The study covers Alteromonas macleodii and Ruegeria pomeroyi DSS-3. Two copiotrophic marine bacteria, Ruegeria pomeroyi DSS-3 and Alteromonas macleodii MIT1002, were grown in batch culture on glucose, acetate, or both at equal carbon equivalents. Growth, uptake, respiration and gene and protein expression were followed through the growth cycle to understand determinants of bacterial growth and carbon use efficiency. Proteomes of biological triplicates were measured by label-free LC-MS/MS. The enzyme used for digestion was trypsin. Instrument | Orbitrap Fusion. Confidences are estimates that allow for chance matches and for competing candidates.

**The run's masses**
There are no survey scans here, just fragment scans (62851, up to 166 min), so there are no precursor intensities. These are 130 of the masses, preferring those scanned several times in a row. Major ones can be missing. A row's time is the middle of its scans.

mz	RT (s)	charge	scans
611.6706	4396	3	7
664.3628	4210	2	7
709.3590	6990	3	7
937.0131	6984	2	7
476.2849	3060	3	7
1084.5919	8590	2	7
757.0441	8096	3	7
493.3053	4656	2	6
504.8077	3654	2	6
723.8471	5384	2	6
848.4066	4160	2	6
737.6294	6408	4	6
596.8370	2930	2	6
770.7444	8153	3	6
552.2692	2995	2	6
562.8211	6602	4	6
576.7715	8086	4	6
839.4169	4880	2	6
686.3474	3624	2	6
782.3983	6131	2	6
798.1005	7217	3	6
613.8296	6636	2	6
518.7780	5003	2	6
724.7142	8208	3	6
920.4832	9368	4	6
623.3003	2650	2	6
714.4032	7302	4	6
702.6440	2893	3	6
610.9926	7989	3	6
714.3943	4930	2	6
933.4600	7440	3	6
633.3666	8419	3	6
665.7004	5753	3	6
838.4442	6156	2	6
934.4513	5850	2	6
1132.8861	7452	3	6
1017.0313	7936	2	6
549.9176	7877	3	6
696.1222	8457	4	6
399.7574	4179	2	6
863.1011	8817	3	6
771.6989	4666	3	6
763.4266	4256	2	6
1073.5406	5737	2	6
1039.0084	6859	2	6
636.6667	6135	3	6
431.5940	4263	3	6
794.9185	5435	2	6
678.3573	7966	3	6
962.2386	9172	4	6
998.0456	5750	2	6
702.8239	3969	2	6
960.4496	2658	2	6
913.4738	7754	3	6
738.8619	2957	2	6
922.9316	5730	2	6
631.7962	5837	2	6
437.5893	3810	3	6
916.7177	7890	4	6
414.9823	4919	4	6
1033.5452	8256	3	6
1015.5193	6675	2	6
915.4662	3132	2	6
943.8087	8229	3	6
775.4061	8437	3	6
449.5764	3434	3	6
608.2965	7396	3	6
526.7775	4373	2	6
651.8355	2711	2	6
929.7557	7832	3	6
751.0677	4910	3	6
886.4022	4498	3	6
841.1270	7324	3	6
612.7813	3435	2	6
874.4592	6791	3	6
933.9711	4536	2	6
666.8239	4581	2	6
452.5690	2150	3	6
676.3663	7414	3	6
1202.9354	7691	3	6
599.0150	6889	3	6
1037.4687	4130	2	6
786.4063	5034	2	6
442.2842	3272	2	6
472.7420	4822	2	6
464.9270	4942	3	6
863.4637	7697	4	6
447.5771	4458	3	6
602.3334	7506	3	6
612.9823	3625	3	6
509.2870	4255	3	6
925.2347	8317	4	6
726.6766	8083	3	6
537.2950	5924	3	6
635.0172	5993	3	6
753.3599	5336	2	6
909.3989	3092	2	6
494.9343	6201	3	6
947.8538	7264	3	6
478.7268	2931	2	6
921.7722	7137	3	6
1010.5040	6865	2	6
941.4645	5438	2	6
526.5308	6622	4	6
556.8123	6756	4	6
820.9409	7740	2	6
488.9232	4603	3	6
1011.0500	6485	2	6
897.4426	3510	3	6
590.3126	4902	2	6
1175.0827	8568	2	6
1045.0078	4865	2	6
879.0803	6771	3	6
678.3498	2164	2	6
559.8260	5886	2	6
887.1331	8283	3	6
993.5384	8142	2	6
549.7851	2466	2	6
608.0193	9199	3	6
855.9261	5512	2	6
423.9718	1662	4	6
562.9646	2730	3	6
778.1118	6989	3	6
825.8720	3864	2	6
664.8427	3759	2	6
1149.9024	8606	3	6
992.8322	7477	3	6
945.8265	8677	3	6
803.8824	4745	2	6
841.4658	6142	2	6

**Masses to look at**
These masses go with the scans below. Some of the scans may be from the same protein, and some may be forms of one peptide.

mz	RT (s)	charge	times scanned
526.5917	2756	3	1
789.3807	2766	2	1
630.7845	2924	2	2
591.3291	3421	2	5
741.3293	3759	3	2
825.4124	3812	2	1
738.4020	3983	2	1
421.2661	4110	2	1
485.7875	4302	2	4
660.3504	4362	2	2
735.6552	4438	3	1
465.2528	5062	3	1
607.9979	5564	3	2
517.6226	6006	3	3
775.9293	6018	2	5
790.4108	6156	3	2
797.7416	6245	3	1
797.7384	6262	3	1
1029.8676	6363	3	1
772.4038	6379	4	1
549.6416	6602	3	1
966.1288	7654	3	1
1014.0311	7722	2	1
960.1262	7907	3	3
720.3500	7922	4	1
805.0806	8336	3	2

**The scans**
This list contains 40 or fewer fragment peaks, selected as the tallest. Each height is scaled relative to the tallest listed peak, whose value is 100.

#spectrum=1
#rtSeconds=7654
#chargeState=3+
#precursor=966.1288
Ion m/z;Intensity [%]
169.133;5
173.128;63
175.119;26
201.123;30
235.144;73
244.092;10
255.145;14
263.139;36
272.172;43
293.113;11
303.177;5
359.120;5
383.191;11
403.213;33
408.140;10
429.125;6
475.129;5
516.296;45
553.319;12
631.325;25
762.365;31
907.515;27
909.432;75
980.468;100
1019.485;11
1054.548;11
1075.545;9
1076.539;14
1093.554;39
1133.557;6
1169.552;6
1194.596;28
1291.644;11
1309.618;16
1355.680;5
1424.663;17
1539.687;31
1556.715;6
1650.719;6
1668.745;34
Identified fragments:
* 175.119 = y1
* 303.177 = y2
* 553.319 = y4
* 907.515 = y8
* 1054.548 = y9
* 1169.552 = y10
* 1075.545 = y19++
* 201.123 = b2
* 1539.687 = b15
* 173.128 = a2
* 359.120 = int(DQD)
* 383.191 = int(PVGE)
Sequences that fit:
#1 TVADQDDPVGEVLAEWDM[+15.9949]PSGIHIQR with an M+2 precursor	probable

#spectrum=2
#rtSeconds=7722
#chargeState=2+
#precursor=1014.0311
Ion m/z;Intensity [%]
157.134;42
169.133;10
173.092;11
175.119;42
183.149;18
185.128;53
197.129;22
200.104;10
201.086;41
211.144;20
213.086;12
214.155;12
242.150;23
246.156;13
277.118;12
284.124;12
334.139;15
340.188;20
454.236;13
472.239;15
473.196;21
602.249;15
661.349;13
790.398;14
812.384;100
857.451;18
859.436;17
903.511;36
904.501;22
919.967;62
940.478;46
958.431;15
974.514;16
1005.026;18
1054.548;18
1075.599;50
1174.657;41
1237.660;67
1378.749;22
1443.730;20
Identified fragments: no ion series assigned
Sequences that fit: no confident match

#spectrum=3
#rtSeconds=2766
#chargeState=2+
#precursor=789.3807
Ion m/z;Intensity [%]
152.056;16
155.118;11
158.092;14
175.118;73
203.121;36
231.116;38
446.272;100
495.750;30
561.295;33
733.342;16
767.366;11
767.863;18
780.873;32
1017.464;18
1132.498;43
Identified fragments:
* 175.118 = y1
* 446.272 = y4
* 561.295 = y5
* 733.342 = y7
* 495.750 = y9++
* 231.116 = b2
* 1017.464 = b9
* 1132.498 = b10
* 158.092 = y1-NH3
* 203.121 = a2
* 780.873 = p-NH3++
Sequences that fit:
#1 VMVEETRGDDTVAR	probable

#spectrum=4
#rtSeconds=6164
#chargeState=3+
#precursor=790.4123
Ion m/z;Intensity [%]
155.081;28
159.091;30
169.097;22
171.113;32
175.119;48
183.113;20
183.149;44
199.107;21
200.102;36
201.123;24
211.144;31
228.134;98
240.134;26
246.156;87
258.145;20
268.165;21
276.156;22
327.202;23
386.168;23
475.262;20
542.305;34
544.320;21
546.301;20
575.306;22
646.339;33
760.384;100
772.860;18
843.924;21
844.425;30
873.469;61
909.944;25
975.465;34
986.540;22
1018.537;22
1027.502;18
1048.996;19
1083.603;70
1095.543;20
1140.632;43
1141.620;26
Identified fragments:
* 276.156 = y2
* 575.306 = y5
* 646.339 = y6
* 760.384 = y7
* 873.469 = y8
* 986.540 = y9
* 1083.603 = y10
* 542.305 = y10++
* 1140.632 = y11
* 228.134 = b2
* 327.202 = b3
* 1027.502 = b11
* 258.145 = y2-H2O
* 155.081 = int(GP)
* 171.113 = int(GL)
* 183.113 = int(LS-H2O)
* 183.149 = int(PL-CO)
* 201.123 = int(LS)
* 211.144 = int(PL)
* 268.165 = int(GPL)
* 386.168 = int(NVGD)
Sequences that fit:
#1 LNVGDGLSDGVTTGPLINAEAVEK	probable

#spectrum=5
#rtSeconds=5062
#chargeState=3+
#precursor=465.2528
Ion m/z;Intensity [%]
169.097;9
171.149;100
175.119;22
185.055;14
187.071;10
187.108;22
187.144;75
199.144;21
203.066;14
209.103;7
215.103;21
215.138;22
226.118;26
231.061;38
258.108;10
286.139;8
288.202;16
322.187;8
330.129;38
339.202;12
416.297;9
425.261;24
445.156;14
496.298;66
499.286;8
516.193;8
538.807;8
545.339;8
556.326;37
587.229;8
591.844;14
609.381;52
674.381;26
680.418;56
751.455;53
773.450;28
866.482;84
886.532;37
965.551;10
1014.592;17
Identified fragments:
* 175.119 = y1
* 288.202 = y2
* 425.261 = y3
* 496.298 = y4
* 609.381 = y5
* 680.418 = y6
* 751.455 = y7
* 866.482 = y8
* 965.551 = y9
* 199.144 = b2
* 171.149 = a2
* 187.071 = int(DA)
* 187.108 = int(VD-CO)
* 203.066 = int(DD-CO)
* 209.103 = int(AH)
* 215.103 = int(VD)
* 231.061 = int(DD)
* 258.108 = int(DAA)
* 286.139 = int(VDA)
* 322.187 = int(IAH)
* 330.129 = int(VDD)
* 445.156 = int(DDVD)
Sequences that fit:
#1 VVDDVDAAIAHIR	secure

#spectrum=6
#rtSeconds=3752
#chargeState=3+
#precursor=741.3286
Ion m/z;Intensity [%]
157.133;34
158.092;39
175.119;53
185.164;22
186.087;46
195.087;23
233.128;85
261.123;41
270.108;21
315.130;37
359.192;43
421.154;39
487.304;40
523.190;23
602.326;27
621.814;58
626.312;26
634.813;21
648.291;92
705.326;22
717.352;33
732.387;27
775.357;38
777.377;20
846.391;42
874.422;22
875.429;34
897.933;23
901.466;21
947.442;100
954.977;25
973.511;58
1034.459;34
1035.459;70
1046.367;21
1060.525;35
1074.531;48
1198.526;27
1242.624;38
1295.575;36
Identified fragments:
* 175.119 = y1
* 602.326 = y6
* 717.352 = y7
* 846.391 = y8
* 947.442 = y9
* 1060.525 = y10
* 158.092 = y1-NH3
* 1046.367 = b9-NH3
* 523.190 = b9-H2O++
Sequences that fit:
#1 QYGSNHTDC[+57.0215]VITEDDAVAAR	probable
Further peaks fit a co-eluting peptide: ALPYC[+57.0215]VASNGSPDK, 2+, precursor 739.85. Ions: y3 359.192, y8 775.357, y9 874.422, y10 1034.459

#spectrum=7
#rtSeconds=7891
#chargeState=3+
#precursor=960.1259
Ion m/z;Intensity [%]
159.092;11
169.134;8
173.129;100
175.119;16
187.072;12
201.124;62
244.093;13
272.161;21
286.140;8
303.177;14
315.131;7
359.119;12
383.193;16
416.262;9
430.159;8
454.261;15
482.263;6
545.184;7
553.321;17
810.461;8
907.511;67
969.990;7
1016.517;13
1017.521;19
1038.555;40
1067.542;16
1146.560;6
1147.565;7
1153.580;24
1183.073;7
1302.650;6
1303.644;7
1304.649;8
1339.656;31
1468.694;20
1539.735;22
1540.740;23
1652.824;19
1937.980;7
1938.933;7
Identified fragments:
* 175.119 = y1
* 303.177 = y2
* 416.262 = y3
* 553.321 = y4
* 810.461 = y7
* 907.511 = y8
* 454.261 = y8++
* 1038.555 = y9
* 1153.580 = y10
* 1468.694 = y12
* 1652.824 = y14
* 1067.542 = y19++
* 201.124 = b2
* 272.161 = b3
* 173.129 = a2
* 187.072 = int(AD)
* 244.093 = int(DQ)
* 286.140 = int(VAD)
* 315.131 = int(ADQ)
* 359.119 = int(DQD)
* 383.193 = int(PVGE)
* 430.159 = int(ADQD)
* 482.263 = int(PVGEV)
* 159.092 = W immonium
Sequences that fit:
#1 TVADQDDPVGEVLAEWDMPSGIHIQR	secure

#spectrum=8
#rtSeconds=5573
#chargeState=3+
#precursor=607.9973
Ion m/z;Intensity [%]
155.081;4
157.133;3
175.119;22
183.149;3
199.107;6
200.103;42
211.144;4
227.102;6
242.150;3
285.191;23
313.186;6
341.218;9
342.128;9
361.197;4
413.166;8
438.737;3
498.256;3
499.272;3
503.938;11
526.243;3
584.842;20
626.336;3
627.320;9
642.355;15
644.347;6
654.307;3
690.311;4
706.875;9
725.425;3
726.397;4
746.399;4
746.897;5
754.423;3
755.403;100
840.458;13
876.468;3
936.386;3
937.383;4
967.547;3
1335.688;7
Identified fragments:
* 175.119 = y1
* 644.347 = y5
* 584.842 = y10++
* 642.355 = y11++
* 706.875 = y12++
* 755.403 = y13++
* 840.458 = y15++
* 200.103 = b3
* 313.186 = b4
* 654.307 = b7
* 626.336 = y5-H2O
* 627.320 = y5-NH3
* 746.399 = y13-H2O++
* 746.897 = y13-NH3++
* 285.191 = a4
* 183.149 = int(LP-CO)
* 199.107 = int(PT)
* 211.144 = int(LP)
* 227.102 = int(PE)
* 242.150 = int(IQ)
* 341.218 = int(QLV)
* 342.128 = int(PED)
* 413.166 = int(PEDA)
Sequences that fit:
#1 AAGLPEDAIQLVPTRDR	secure

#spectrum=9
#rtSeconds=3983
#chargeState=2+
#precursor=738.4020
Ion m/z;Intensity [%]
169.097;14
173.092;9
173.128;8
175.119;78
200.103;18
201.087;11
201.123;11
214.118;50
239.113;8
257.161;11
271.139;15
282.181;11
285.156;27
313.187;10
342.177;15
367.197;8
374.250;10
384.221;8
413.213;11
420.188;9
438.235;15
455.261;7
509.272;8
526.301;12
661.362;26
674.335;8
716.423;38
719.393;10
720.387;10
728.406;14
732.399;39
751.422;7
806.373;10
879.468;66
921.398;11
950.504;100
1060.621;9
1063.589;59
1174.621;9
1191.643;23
Identified fragments:
* 175.119 = y1
* 374.250 = y3
* 661.362 = y6
* 732.399 = y7
* 879.468 = y8
* 950.504 = y9
* 1063.589 = y10
* 1191.643 = y11
* 214.118 = b3
* 285.156 = b4
* 413.213 = b5
* 526.301 = b6
* 1174.621 = y11-NH3
* 509.272 = b6-NH3
* 257.161 = a4
* 173.092 = int(AE-CO)
* 200.103 = int(AQ)
* 201.087 = int(AE)
* 271.139 = int(AAQ)
* 313.187 = int(AQL)
* 342.177 = int(AAAQ)
* 384.221 = int(AAQL)
Sequences that fit:
#1 AAAAQLAFASAEAKR	secure

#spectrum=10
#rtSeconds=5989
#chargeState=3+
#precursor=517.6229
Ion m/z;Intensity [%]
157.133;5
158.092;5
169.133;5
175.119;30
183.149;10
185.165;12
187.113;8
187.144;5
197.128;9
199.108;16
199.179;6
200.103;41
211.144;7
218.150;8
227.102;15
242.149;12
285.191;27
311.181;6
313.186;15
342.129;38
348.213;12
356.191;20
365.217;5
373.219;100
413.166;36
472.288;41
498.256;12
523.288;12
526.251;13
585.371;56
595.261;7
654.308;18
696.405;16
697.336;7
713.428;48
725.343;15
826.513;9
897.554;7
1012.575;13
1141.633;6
Relative to scan 8, the neutral mass is about 271.12 Da lighter. The peaks in common include scan 8's b3, b4, b7 and y1. Shifted by that mass: scan 8's y5 to 373.219 (y3 here).
Identified fragments:
* 175.119 = y1
* 373.219 = y3
* 187.113 = y3++
* 472.288 = y4
* 585.371 = y5
* 713.428 = y6
* 826.513 = y7
* 897.554 = y8
* 1012.575 = y9
* 200.103 = b3
* 313.186 = b4
* 654.308 = b7
* 725.343 = b8
* 158.092 = y1-NH3
* 356.191 = y3-NH3
* 696.405 = y6-NH3
* 348.213 = y6-H2O++
* 285.191 = a4
* 169.133 = int(VP-CO)
* 183.149 = int(LP-CO)
* 197.128 = int(VP)
* 199.108 = int(PT)
* 211.144 = int(LP)
* 227.102 = int(PE)
* 242.149 = int(IQ)
* 342.129 = int(PED)
* 413.166 = int(PEDA)
* 526.251 = int(PEDAI)
Sequences that fit:
#1 AAGLPEDAIQLVPTR	secure

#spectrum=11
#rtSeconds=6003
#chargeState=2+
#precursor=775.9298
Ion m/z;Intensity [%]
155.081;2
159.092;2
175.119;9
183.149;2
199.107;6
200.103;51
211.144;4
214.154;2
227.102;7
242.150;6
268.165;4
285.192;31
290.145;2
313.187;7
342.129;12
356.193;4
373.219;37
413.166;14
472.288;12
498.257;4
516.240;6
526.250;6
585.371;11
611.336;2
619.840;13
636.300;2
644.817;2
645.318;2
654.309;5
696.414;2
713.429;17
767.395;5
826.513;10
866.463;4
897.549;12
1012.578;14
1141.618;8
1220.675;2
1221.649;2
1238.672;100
The same neutral mass as scan 10, at another charge and at about the same time. Shared peaks include scan 10's y1, y3, y4, y5, y6, y7, y8 and y9.
Identified fragments:
* 175.119 = y1
* 373.219 = y3
* 472.288 = y4
* 585.371 = y5
* 713.429 = y6
* 826.513 = y7
* 897.549 = y8
* 1012.578 = y9
* 1141.618 = y10
* 1238.672 = y11
* 619.840 = y11++
* 200.103 = b3
* 313.187 = b4
* 654.309 = b7
* 356.193 = y3-NH3
* 1221.649 = y11-NH3
* 636.300 = b7-H2O
* 285.192 = a4
* 183.149 = int(LP-CO)
* 199.107 = int(PT)
* 211.144 = int(LP)
* 214.154 = int(IQ-CO)
* 227.102 = int(PE)
* 242.150 = int(IQ)
* 268.165 = int(GLP)
* 342.129 = int(PED)
* 413.166 = int(PEDA)
* 526.250 = int(PEDAI)
Sequences that fit:
#1 AAGLPEDAIQLVPTR	secure

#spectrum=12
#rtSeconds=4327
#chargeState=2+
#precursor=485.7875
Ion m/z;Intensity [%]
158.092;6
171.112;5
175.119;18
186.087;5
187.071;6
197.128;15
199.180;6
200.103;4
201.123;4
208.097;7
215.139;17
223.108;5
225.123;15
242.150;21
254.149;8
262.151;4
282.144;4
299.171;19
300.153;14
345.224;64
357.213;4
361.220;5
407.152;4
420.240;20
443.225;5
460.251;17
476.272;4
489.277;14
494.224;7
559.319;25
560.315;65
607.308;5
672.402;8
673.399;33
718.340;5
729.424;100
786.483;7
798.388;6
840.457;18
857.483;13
Identified fragments:
* 175.119 = y1
* 345.224 = y3
* 460.251 = y4
* 559.319 = y5
* 672.402 = y6
* 729.424 = y7
* 857.483 = y8
* 242.150 = b2
* 299.171 = b3
* 158.092 = y1-NH3
* 443.225 = y4-NH3
* 840.457 = y8-NH3
* 420.240 = y8-H2O++
* 225.123 = b2-NH3
* 282.144 = b3-NH3
* 171.112 = int(GI)
* 186.087 = int(QG)
Sequences that fit:
#1 IQGIVDGLR	secure

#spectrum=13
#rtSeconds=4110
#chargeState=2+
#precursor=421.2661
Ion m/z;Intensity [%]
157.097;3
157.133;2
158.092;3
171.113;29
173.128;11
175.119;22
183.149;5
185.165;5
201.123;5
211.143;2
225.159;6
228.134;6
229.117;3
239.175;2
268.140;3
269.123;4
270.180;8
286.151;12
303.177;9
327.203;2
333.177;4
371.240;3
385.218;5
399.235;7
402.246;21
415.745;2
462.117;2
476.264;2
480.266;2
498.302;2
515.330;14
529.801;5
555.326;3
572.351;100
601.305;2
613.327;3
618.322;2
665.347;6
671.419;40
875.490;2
Identified fragments:
* 175.119 = y1
* 303.177 = y2
* 402.246 = y3
* 515.330 = y4
* 572.351 = y5
* 671.419 = y6
* 171.113 = b2
* 270.180 = b3
* 327.203 = b4
* 158.092 = y1-NH3
* 286.151 = y2-NH3
* 385.218 = y3-NH3
* 498.302 = y4-NH3
* 555.326 = y5-NH3
* 157.097 = int(VG)
* 228.134 = int(VQ)
Sequences that fit:
#1 GLVGLVQR	secure

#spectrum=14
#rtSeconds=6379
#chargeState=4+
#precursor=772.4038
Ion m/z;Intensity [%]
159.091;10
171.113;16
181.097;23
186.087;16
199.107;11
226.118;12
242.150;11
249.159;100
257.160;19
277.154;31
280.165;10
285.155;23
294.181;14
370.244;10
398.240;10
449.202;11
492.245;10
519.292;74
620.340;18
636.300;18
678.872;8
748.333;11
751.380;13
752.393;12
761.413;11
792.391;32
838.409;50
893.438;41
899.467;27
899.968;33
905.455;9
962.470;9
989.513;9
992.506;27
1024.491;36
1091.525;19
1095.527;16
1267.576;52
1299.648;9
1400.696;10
Identified fragments:
* 636.300 = y5
* 792.391 = y7
* 893.438 = y8
* 992.506 = y9
* 186.087 = b3
* 285.155 = b4
* 398.240 = b5
* 761.413 = b17++
* 899.467 = b19++
* 1400.696 = y13-H2O
* 678.872 = b16-H2O++
* 989.513 = b21-H2O++
* 257.160 = a4
* 370.244 = a5
* 242.150 = int(ALG)
* 899.968 = b19++ 13C
Sequences that fit:
#1 GGAVLTGGKPHALGGTFFEPTVVTGVTQEMK	probable

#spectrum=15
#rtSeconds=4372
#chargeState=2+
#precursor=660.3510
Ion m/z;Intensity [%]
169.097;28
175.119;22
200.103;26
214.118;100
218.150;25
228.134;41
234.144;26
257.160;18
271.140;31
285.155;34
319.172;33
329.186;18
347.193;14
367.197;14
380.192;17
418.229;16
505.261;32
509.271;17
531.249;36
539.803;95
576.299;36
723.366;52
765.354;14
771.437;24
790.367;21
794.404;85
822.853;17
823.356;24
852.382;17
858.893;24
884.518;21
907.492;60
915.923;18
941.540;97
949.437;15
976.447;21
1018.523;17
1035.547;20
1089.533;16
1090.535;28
Compared with scan 9, this peptide measures about 156.10 Da lighter. Shared peaks include that scan's b3 and b4. Moved by the same mass: scan 9's y3 to 218.150 (y2 here), y6 to 505.261 (y5 here), y7 to 576.299 (y6 here), y8 to 723.366 (y7 here), y9 to 794.404 (y8 here).
Identified fragments:
* 218.150 = y2
* 347.193 = y3
* 418.229 = y4
* 505.261 = y5
* 576.299 = y6
* 723.366 = y7
* 794.404 = y8
* 907.492 = y9
* 1035.547 = y10
* 214.118 = b3
* 285.155 = b4
* 1018.523 = y10-NH3
* 509.271 = b6-NH3
* 257.160 = a4
* 200.103 = int(AQ)
* 271.140 = int(AAQ)
Sequences that fit:
#1 AAAAQLAFASAEAK	secure

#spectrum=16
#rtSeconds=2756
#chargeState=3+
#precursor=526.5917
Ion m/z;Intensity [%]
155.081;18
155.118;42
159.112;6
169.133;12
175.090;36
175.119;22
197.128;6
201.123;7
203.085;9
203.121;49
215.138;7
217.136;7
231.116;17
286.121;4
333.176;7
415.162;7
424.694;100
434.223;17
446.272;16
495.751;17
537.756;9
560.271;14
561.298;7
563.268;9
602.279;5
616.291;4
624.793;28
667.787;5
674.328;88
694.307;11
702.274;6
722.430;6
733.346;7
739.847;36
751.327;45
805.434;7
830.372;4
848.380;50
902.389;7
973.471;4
Same neutral mass as scan 3, in a different charge state and at about the same time. Recurring here: that scan's b2, y1, y4, y5, y7 and y9++.
Identified fragments:
* 175.119 = y1
* 446.272 = y4
* 561.298 = y5
* 733.346 = y7
* 495.751 = y9++
* 560.271 = y10++
* 624.793 = y11++
* 674.328 = y12++
* 739.847 = y13++
* 231.116 = b2
* 973.471 = y9-NH3
* 203.121 = a2
* 201.123 = int(TV)
Sequences that fit:
#1 VMVEETRGDDTVAR	secure
Further peaks fit a co-eluting peptide: AMPGMETGEK, 2+, precursor 525.73. Ions: b2 203.085, y3 333.176, y4 434.223, y5 563.268, y6 694.307, y7 751.327, y8 848.380

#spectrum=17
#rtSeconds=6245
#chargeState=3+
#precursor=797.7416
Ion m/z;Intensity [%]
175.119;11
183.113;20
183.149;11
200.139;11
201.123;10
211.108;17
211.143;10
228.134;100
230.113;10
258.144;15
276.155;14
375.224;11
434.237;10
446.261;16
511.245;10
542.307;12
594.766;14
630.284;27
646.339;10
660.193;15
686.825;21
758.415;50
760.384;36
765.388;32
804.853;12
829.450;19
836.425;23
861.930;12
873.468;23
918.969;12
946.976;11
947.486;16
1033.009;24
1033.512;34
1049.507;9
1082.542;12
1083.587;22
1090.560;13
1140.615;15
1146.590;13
Against scan 4, this peptide measures about 21.99 Da heavier. The peaks in common include scan 4's b2, y2, y6, y7, y8, y10++ and y11.
Identified fragments:
* 276.155 = y2
* 375.224 = y3
* 446.261 = y4
* 646.339 = y6
* 760.384 = y7
* 873.468 = y8
* 542.307 = y10++
* 1140.615 = y11
* 861.930 = y17++
* 946.976 = y19++
* 1033.009 = y21++
* 1082.542 = y22++
* 228.134 = b2
* 258.144 = y2-H2O
* 211.108 = b2-NH3
* 200.139 = a2
* 183.113 = int(LS-H2O)
* 183.149 = int(PL-CO)
* 201.123 = int(LS)
* 211.143 = int(PL)
* 947.486 = y19++ 13C
* 1033.512 = y21++ 13C
Sequences that fit:
#1 LNVGDGLSDGVTTGPLINAEAVEK plus a sodium ion in place of a proton (+21.982 Da), site not determined	probable

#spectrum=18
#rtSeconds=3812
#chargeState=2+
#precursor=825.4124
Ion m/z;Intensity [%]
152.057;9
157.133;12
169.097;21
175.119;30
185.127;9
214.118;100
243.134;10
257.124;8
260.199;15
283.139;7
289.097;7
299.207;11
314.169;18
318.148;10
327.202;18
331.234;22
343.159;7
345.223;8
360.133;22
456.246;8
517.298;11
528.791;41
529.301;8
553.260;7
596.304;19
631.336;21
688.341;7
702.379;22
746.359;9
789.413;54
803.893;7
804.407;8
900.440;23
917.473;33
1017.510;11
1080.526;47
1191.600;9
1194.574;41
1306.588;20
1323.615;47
Identified fragments:
* 260.199 = y2
* 331.234 = y3
* 517.298 = y5
* 631.336 = y6
* 702.379 = y7
* 789.413 = y8
* 917.473 = y9
* 1080.526 = y10
* 1194.574 = y11
* 1323.615 = y12
* 214.118 = b3
* 327.202 = b4
* 456.246 = b5
* 900.440 = y9-NH3
* 1306.588 = y12-NH3
* 553.260 = b6-NH3
* 299.207 = a4
* 157.133 = int(AL-CO)
* 185.127 = int(AL)
* 243.134 = int(LE)
* 314.169 = int(ALE)
Sequences that fit:
#1 AAALENYQSANGEALK	secure

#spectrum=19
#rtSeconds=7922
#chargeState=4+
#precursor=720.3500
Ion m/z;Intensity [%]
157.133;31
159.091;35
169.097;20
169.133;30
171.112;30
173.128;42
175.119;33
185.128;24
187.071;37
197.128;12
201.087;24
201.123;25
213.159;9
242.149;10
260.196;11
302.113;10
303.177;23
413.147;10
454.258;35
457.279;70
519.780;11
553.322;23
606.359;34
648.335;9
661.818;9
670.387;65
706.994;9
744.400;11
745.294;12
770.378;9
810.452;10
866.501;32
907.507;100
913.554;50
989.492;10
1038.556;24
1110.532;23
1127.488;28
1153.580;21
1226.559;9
The same neutral mass as scan 7, at another charge. The peaks in common include that scan's y1, y2, y4, y7, y8, y8++, y9 and y10.
Identified fragments:
* 175.119 = y1
* 303.177 = y2
* 553.322 = y4
* 810.452 = y7
* 907.507 = y8
* 454.258 = y8++
* 1038.556 = y9
* 519.780 = y9++
* 1153.580 = y10
* 770.378 = y13++
* 201.123 = b2
* 745.294 = b7
* 1127.488 = b11
* 1226.559 = b12
* 661.818 = y11-NH3++
* 173.128 = a2
* 157.133 = int(LA-CO)
* 169.133 = int(PV-CO)
* 171.112 = int(VA)
* 185.128 = int(LA)
* 187.071 = int(AD)
* 197.128 = int(PV)
* 201.087 = int(AE)
* 213.159 = int(VL)
* 242.149 = int(IQ)
* 302.113 = int(WD)
* 159.091 = W immonium
Sequences that fit:
#1 TVADQDDPVGEVLAEWDMPSGIHIQR	probable

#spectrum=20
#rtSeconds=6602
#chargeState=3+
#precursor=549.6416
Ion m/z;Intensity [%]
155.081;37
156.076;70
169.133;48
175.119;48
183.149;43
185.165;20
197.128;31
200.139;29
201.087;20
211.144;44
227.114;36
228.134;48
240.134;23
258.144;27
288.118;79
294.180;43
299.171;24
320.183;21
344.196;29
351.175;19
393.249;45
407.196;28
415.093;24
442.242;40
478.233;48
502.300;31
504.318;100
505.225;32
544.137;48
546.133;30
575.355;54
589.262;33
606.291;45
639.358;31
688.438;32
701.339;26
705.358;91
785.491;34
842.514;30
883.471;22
Identified fragments:
* 294.180 = y2
* 504.318 = y4
* 575.355 = y5
* 688.438 = y6
* 785.491 = y7
* 393.249 = y7++
* 842.514 = y8
Sequences that fit:
#1 VAKEETFGPLAPLFK	probable
Further peaks fit a co-eluting peptide: ADVQGSAEAIVQAMEK, 3+, precursor 549.61. Ions: y3 407.196, y4 478.233, y5 606.291, y6 705.358

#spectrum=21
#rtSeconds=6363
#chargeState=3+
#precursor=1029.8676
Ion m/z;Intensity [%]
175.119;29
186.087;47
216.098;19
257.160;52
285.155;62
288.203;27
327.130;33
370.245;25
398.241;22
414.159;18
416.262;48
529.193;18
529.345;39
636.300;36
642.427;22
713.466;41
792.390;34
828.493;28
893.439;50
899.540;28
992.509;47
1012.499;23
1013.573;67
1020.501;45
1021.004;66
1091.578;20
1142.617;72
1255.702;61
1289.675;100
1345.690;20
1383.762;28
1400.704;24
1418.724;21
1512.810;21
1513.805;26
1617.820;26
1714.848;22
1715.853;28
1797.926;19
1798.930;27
Identified fragments:
* 636.300 = y5
* 792.390 = y7
* 893.439 = y8
* 992.509 = y9
* 1091.578 = y10
* 1289.675 = y12
* 1418.724 = y13
* 186.087 = b3
* 285.155 = b4
* 398.241 = b5
* 1797.926 = b19
* 1400.704 = y13-H2O
* 1012.499 = y19-NH3++
* 257.160 = a4
* 370.245 = a5
* 216.098 = int(TGG)
* 1798.930 = b19 13C
Sequences that fit:
#1 GGAVLTGGKPHALGGTFFEPTVVTGVTQEMK with an M+1 precursor	probable

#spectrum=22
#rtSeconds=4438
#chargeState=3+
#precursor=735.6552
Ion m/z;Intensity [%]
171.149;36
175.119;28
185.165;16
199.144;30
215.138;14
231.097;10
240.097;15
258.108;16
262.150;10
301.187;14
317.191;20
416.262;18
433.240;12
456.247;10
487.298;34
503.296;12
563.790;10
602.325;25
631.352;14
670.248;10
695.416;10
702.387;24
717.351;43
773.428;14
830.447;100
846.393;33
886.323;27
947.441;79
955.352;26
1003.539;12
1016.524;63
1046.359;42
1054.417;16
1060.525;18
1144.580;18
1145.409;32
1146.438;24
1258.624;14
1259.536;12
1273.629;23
Relative to scan 6, this peptide measures about 17.02 Da lighter. Recurring here: that scan's y1, y6, y7, y8, y9 and y10.
Identified fragments:
* 175.119 = y1
* 317.191 = y3
* 416.262 = y4
* 487.298 = y5
* 602.325 = y6
* 717.351 = y7
* 846.393 = y8
* 947.441 = y9
* 1060.525 = y10
* 886.323 = b8
* 1046.359 = b9
* 215.138 = int(IT)
* 231.097 = int(TE)
Sequences that fit:
#1 [-17.0265]-QYGSNHTDC[+57.0215]VITEDDAVAAR	secure
Further peaks fit a co-eluting peptide: VVEQWGAAQLQSR, 2+, precursor 736.38. Ions: b2 199.144, y2 262.150, b4 456.247, y4 503.296, y5 631.352, y6 702.387, y7 773.428, y8 830.447, y9 1016.524, y10 1144.580, y11 1273.629

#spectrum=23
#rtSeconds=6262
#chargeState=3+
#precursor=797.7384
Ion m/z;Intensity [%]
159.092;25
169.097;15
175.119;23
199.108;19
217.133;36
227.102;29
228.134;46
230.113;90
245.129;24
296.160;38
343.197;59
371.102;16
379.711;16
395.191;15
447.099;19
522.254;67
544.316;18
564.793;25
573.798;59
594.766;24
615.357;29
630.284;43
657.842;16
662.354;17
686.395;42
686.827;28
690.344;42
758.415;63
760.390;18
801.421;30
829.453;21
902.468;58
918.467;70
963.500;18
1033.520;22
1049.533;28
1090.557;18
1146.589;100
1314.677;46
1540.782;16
Identified fragments:
* 760.390 = y7
* 918.467 = y18++
* 228.134 = b2
Sequences that fit:
#1 LNVGDGLSDGVTTGPLINAEAVEK with a sodium ion in place of a proton (+21.982 Da) (unlocalised)	outside chance

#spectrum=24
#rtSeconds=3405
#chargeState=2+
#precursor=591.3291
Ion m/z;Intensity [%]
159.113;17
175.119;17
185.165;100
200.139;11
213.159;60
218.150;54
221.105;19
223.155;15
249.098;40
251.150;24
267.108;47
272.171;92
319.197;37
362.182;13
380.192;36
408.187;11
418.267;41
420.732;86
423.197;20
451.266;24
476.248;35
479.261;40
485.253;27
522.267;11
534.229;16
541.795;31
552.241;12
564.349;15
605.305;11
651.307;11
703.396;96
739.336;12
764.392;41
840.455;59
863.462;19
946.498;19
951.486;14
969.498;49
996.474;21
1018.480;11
Identified fragments:
* 218.150 = y2
* 319.197 = y3
* 418.267 = y4
* 703.396 = y7
* 840.455 = y8
* 420.732 = y8++
* 969.498 = y9
* 485.253 = y9++
* 541.795 = y10++
* 213.159 = b2
* 479.261 = b4
* 764.392 = b7
* 863.462 = b8
* 200.139 = y2-H2O
* 951.486 = y9-H2O
* 476.248 = y9-H2O++
* 946.498 = b9-H2O
* 185.165 = a2
* 451.266 = a4
* 223.155 = int(HL-CO)
* 249.098 = int(EH-H2O)
* 251.150 = int(HL)
* 267.108 = int(EH)
* 362.182 = int(LEH-H2O)
* 380.192 = int(LEH)
* 423.197 = int(HLGD)
Sequences that fit:
#1 VLEHLGDVTAK	secure

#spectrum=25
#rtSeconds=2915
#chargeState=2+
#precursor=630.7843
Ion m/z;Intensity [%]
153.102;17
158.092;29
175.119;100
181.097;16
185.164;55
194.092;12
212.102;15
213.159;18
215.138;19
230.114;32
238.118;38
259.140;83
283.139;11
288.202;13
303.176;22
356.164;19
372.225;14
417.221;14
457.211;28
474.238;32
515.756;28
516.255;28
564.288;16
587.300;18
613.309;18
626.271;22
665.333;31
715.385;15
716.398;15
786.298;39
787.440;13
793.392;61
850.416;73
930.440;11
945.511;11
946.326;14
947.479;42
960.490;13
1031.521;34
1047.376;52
Identified fragments: no ion series assigned
Sequences that fit: unknown

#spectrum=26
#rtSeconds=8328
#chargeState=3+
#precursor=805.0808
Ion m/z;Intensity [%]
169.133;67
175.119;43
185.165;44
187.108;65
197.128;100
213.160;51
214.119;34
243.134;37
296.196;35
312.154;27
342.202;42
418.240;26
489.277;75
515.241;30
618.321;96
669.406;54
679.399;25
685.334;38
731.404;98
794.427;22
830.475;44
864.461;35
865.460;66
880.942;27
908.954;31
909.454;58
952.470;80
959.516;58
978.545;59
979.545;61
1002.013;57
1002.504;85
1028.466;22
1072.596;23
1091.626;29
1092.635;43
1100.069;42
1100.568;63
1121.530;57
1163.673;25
Identified fragments: no ion series assigned
Sequences that fit: no reliable match

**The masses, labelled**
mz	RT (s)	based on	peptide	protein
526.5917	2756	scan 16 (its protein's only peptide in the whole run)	VMVEETRGDDTVAR	Diguanylate cyclase, putative (Q5LPV2) (rests on one peptide)
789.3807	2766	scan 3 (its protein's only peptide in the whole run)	VMVEETRGDDTVAR	Diguanylate cyclase, putative (Q5LPV2) (rests on one peptide)
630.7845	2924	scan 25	unknown	-
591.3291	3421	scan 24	VLEHLGDVTAK	gabD-2
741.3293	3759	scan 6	QYGSNHTDC[+57.0215]VITEDDAVAAR	proA
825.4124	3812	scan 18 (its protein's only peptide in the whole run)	AAALENYQSANGEALK	bluB (rests on one peptide)
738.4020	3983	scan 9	AAAAQLAFASAEAKR	proA
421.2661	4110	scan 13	GLVGLVQR	proA
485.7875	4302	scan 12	IQGIVDGLR	proA
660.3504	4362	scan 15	AAAAQLAFASAEAK	proA
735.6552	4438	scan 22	[-17.0265]-QYGSNHTDC[+57.0215]VITEDDAVAAR	proA
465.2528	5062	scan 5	VVDDVDAAIAHIR	proA
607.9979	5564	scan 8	AAGLPEDAIQLVPTRDR	proA
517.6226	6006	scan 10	AAGLPEDAIQLVPTR	proA
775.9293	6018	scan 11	AAGLPEDAIQLVPTR	proA
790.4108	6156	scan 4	LNVGDGLSDGVTTGPLINAEAVEK	gabD-2
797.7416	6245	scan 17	LNVGDGLSDGVTTGPLINAEAVEK and a sodium ion in place of a proton (+21.982 Da), position not fixed by the fragments	gabD-2
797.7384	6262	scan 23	LNVGDGLSDGVTTGPLINAEAVEK plus a sodium ion in place of a proton (+21.982 Da), site not determined (only a guess)	gabD-2, if the peptide is right
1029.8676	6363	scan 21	GGAVLTGGKPHALGGTFFEPTVVTGVTQEMK with an M+1 precursor	gabD-2
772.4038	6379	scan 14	GGAVLTGGKPHALGGTFFEPTVVTGVTQEMK	gabD-2
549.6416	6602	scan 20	VAKEETFGPLAPLFK	gabD-2
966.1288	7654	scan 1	TVADQDDPVGEVLAEWDM[+15.9949]PSGIHIQR with an M+2 precursor	proA
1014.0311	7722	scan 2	unknown	-
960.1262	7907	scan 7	TVADQDDPVGEVLAEWDMPSGIHIQR	proA
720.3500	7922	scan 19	TVADQDDPVGEVLAEWDMPSGIHIQR	proA
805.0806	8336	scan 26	unknown	-

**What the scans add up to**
- Scans 1, 5, 6, 7, 8, 9, 10, 11, 12, 13, 15, 19 and 22: 9 peptides of Gamma-glutamyl phosphate reductase (proA, Q5LRY6). These scans cover residues 20-34, 82-116, 174-190, 213-220 and 322-354 of its 417 residues.
- Scans 4, 14, 17, 20, 21 and 24: 4 peptides of Succinate-semialdehyde dehydrogenase (gabD-2, Q5LN84). These scans cover residues 337-417 of its 503 residues. Scan 23 may belong here too.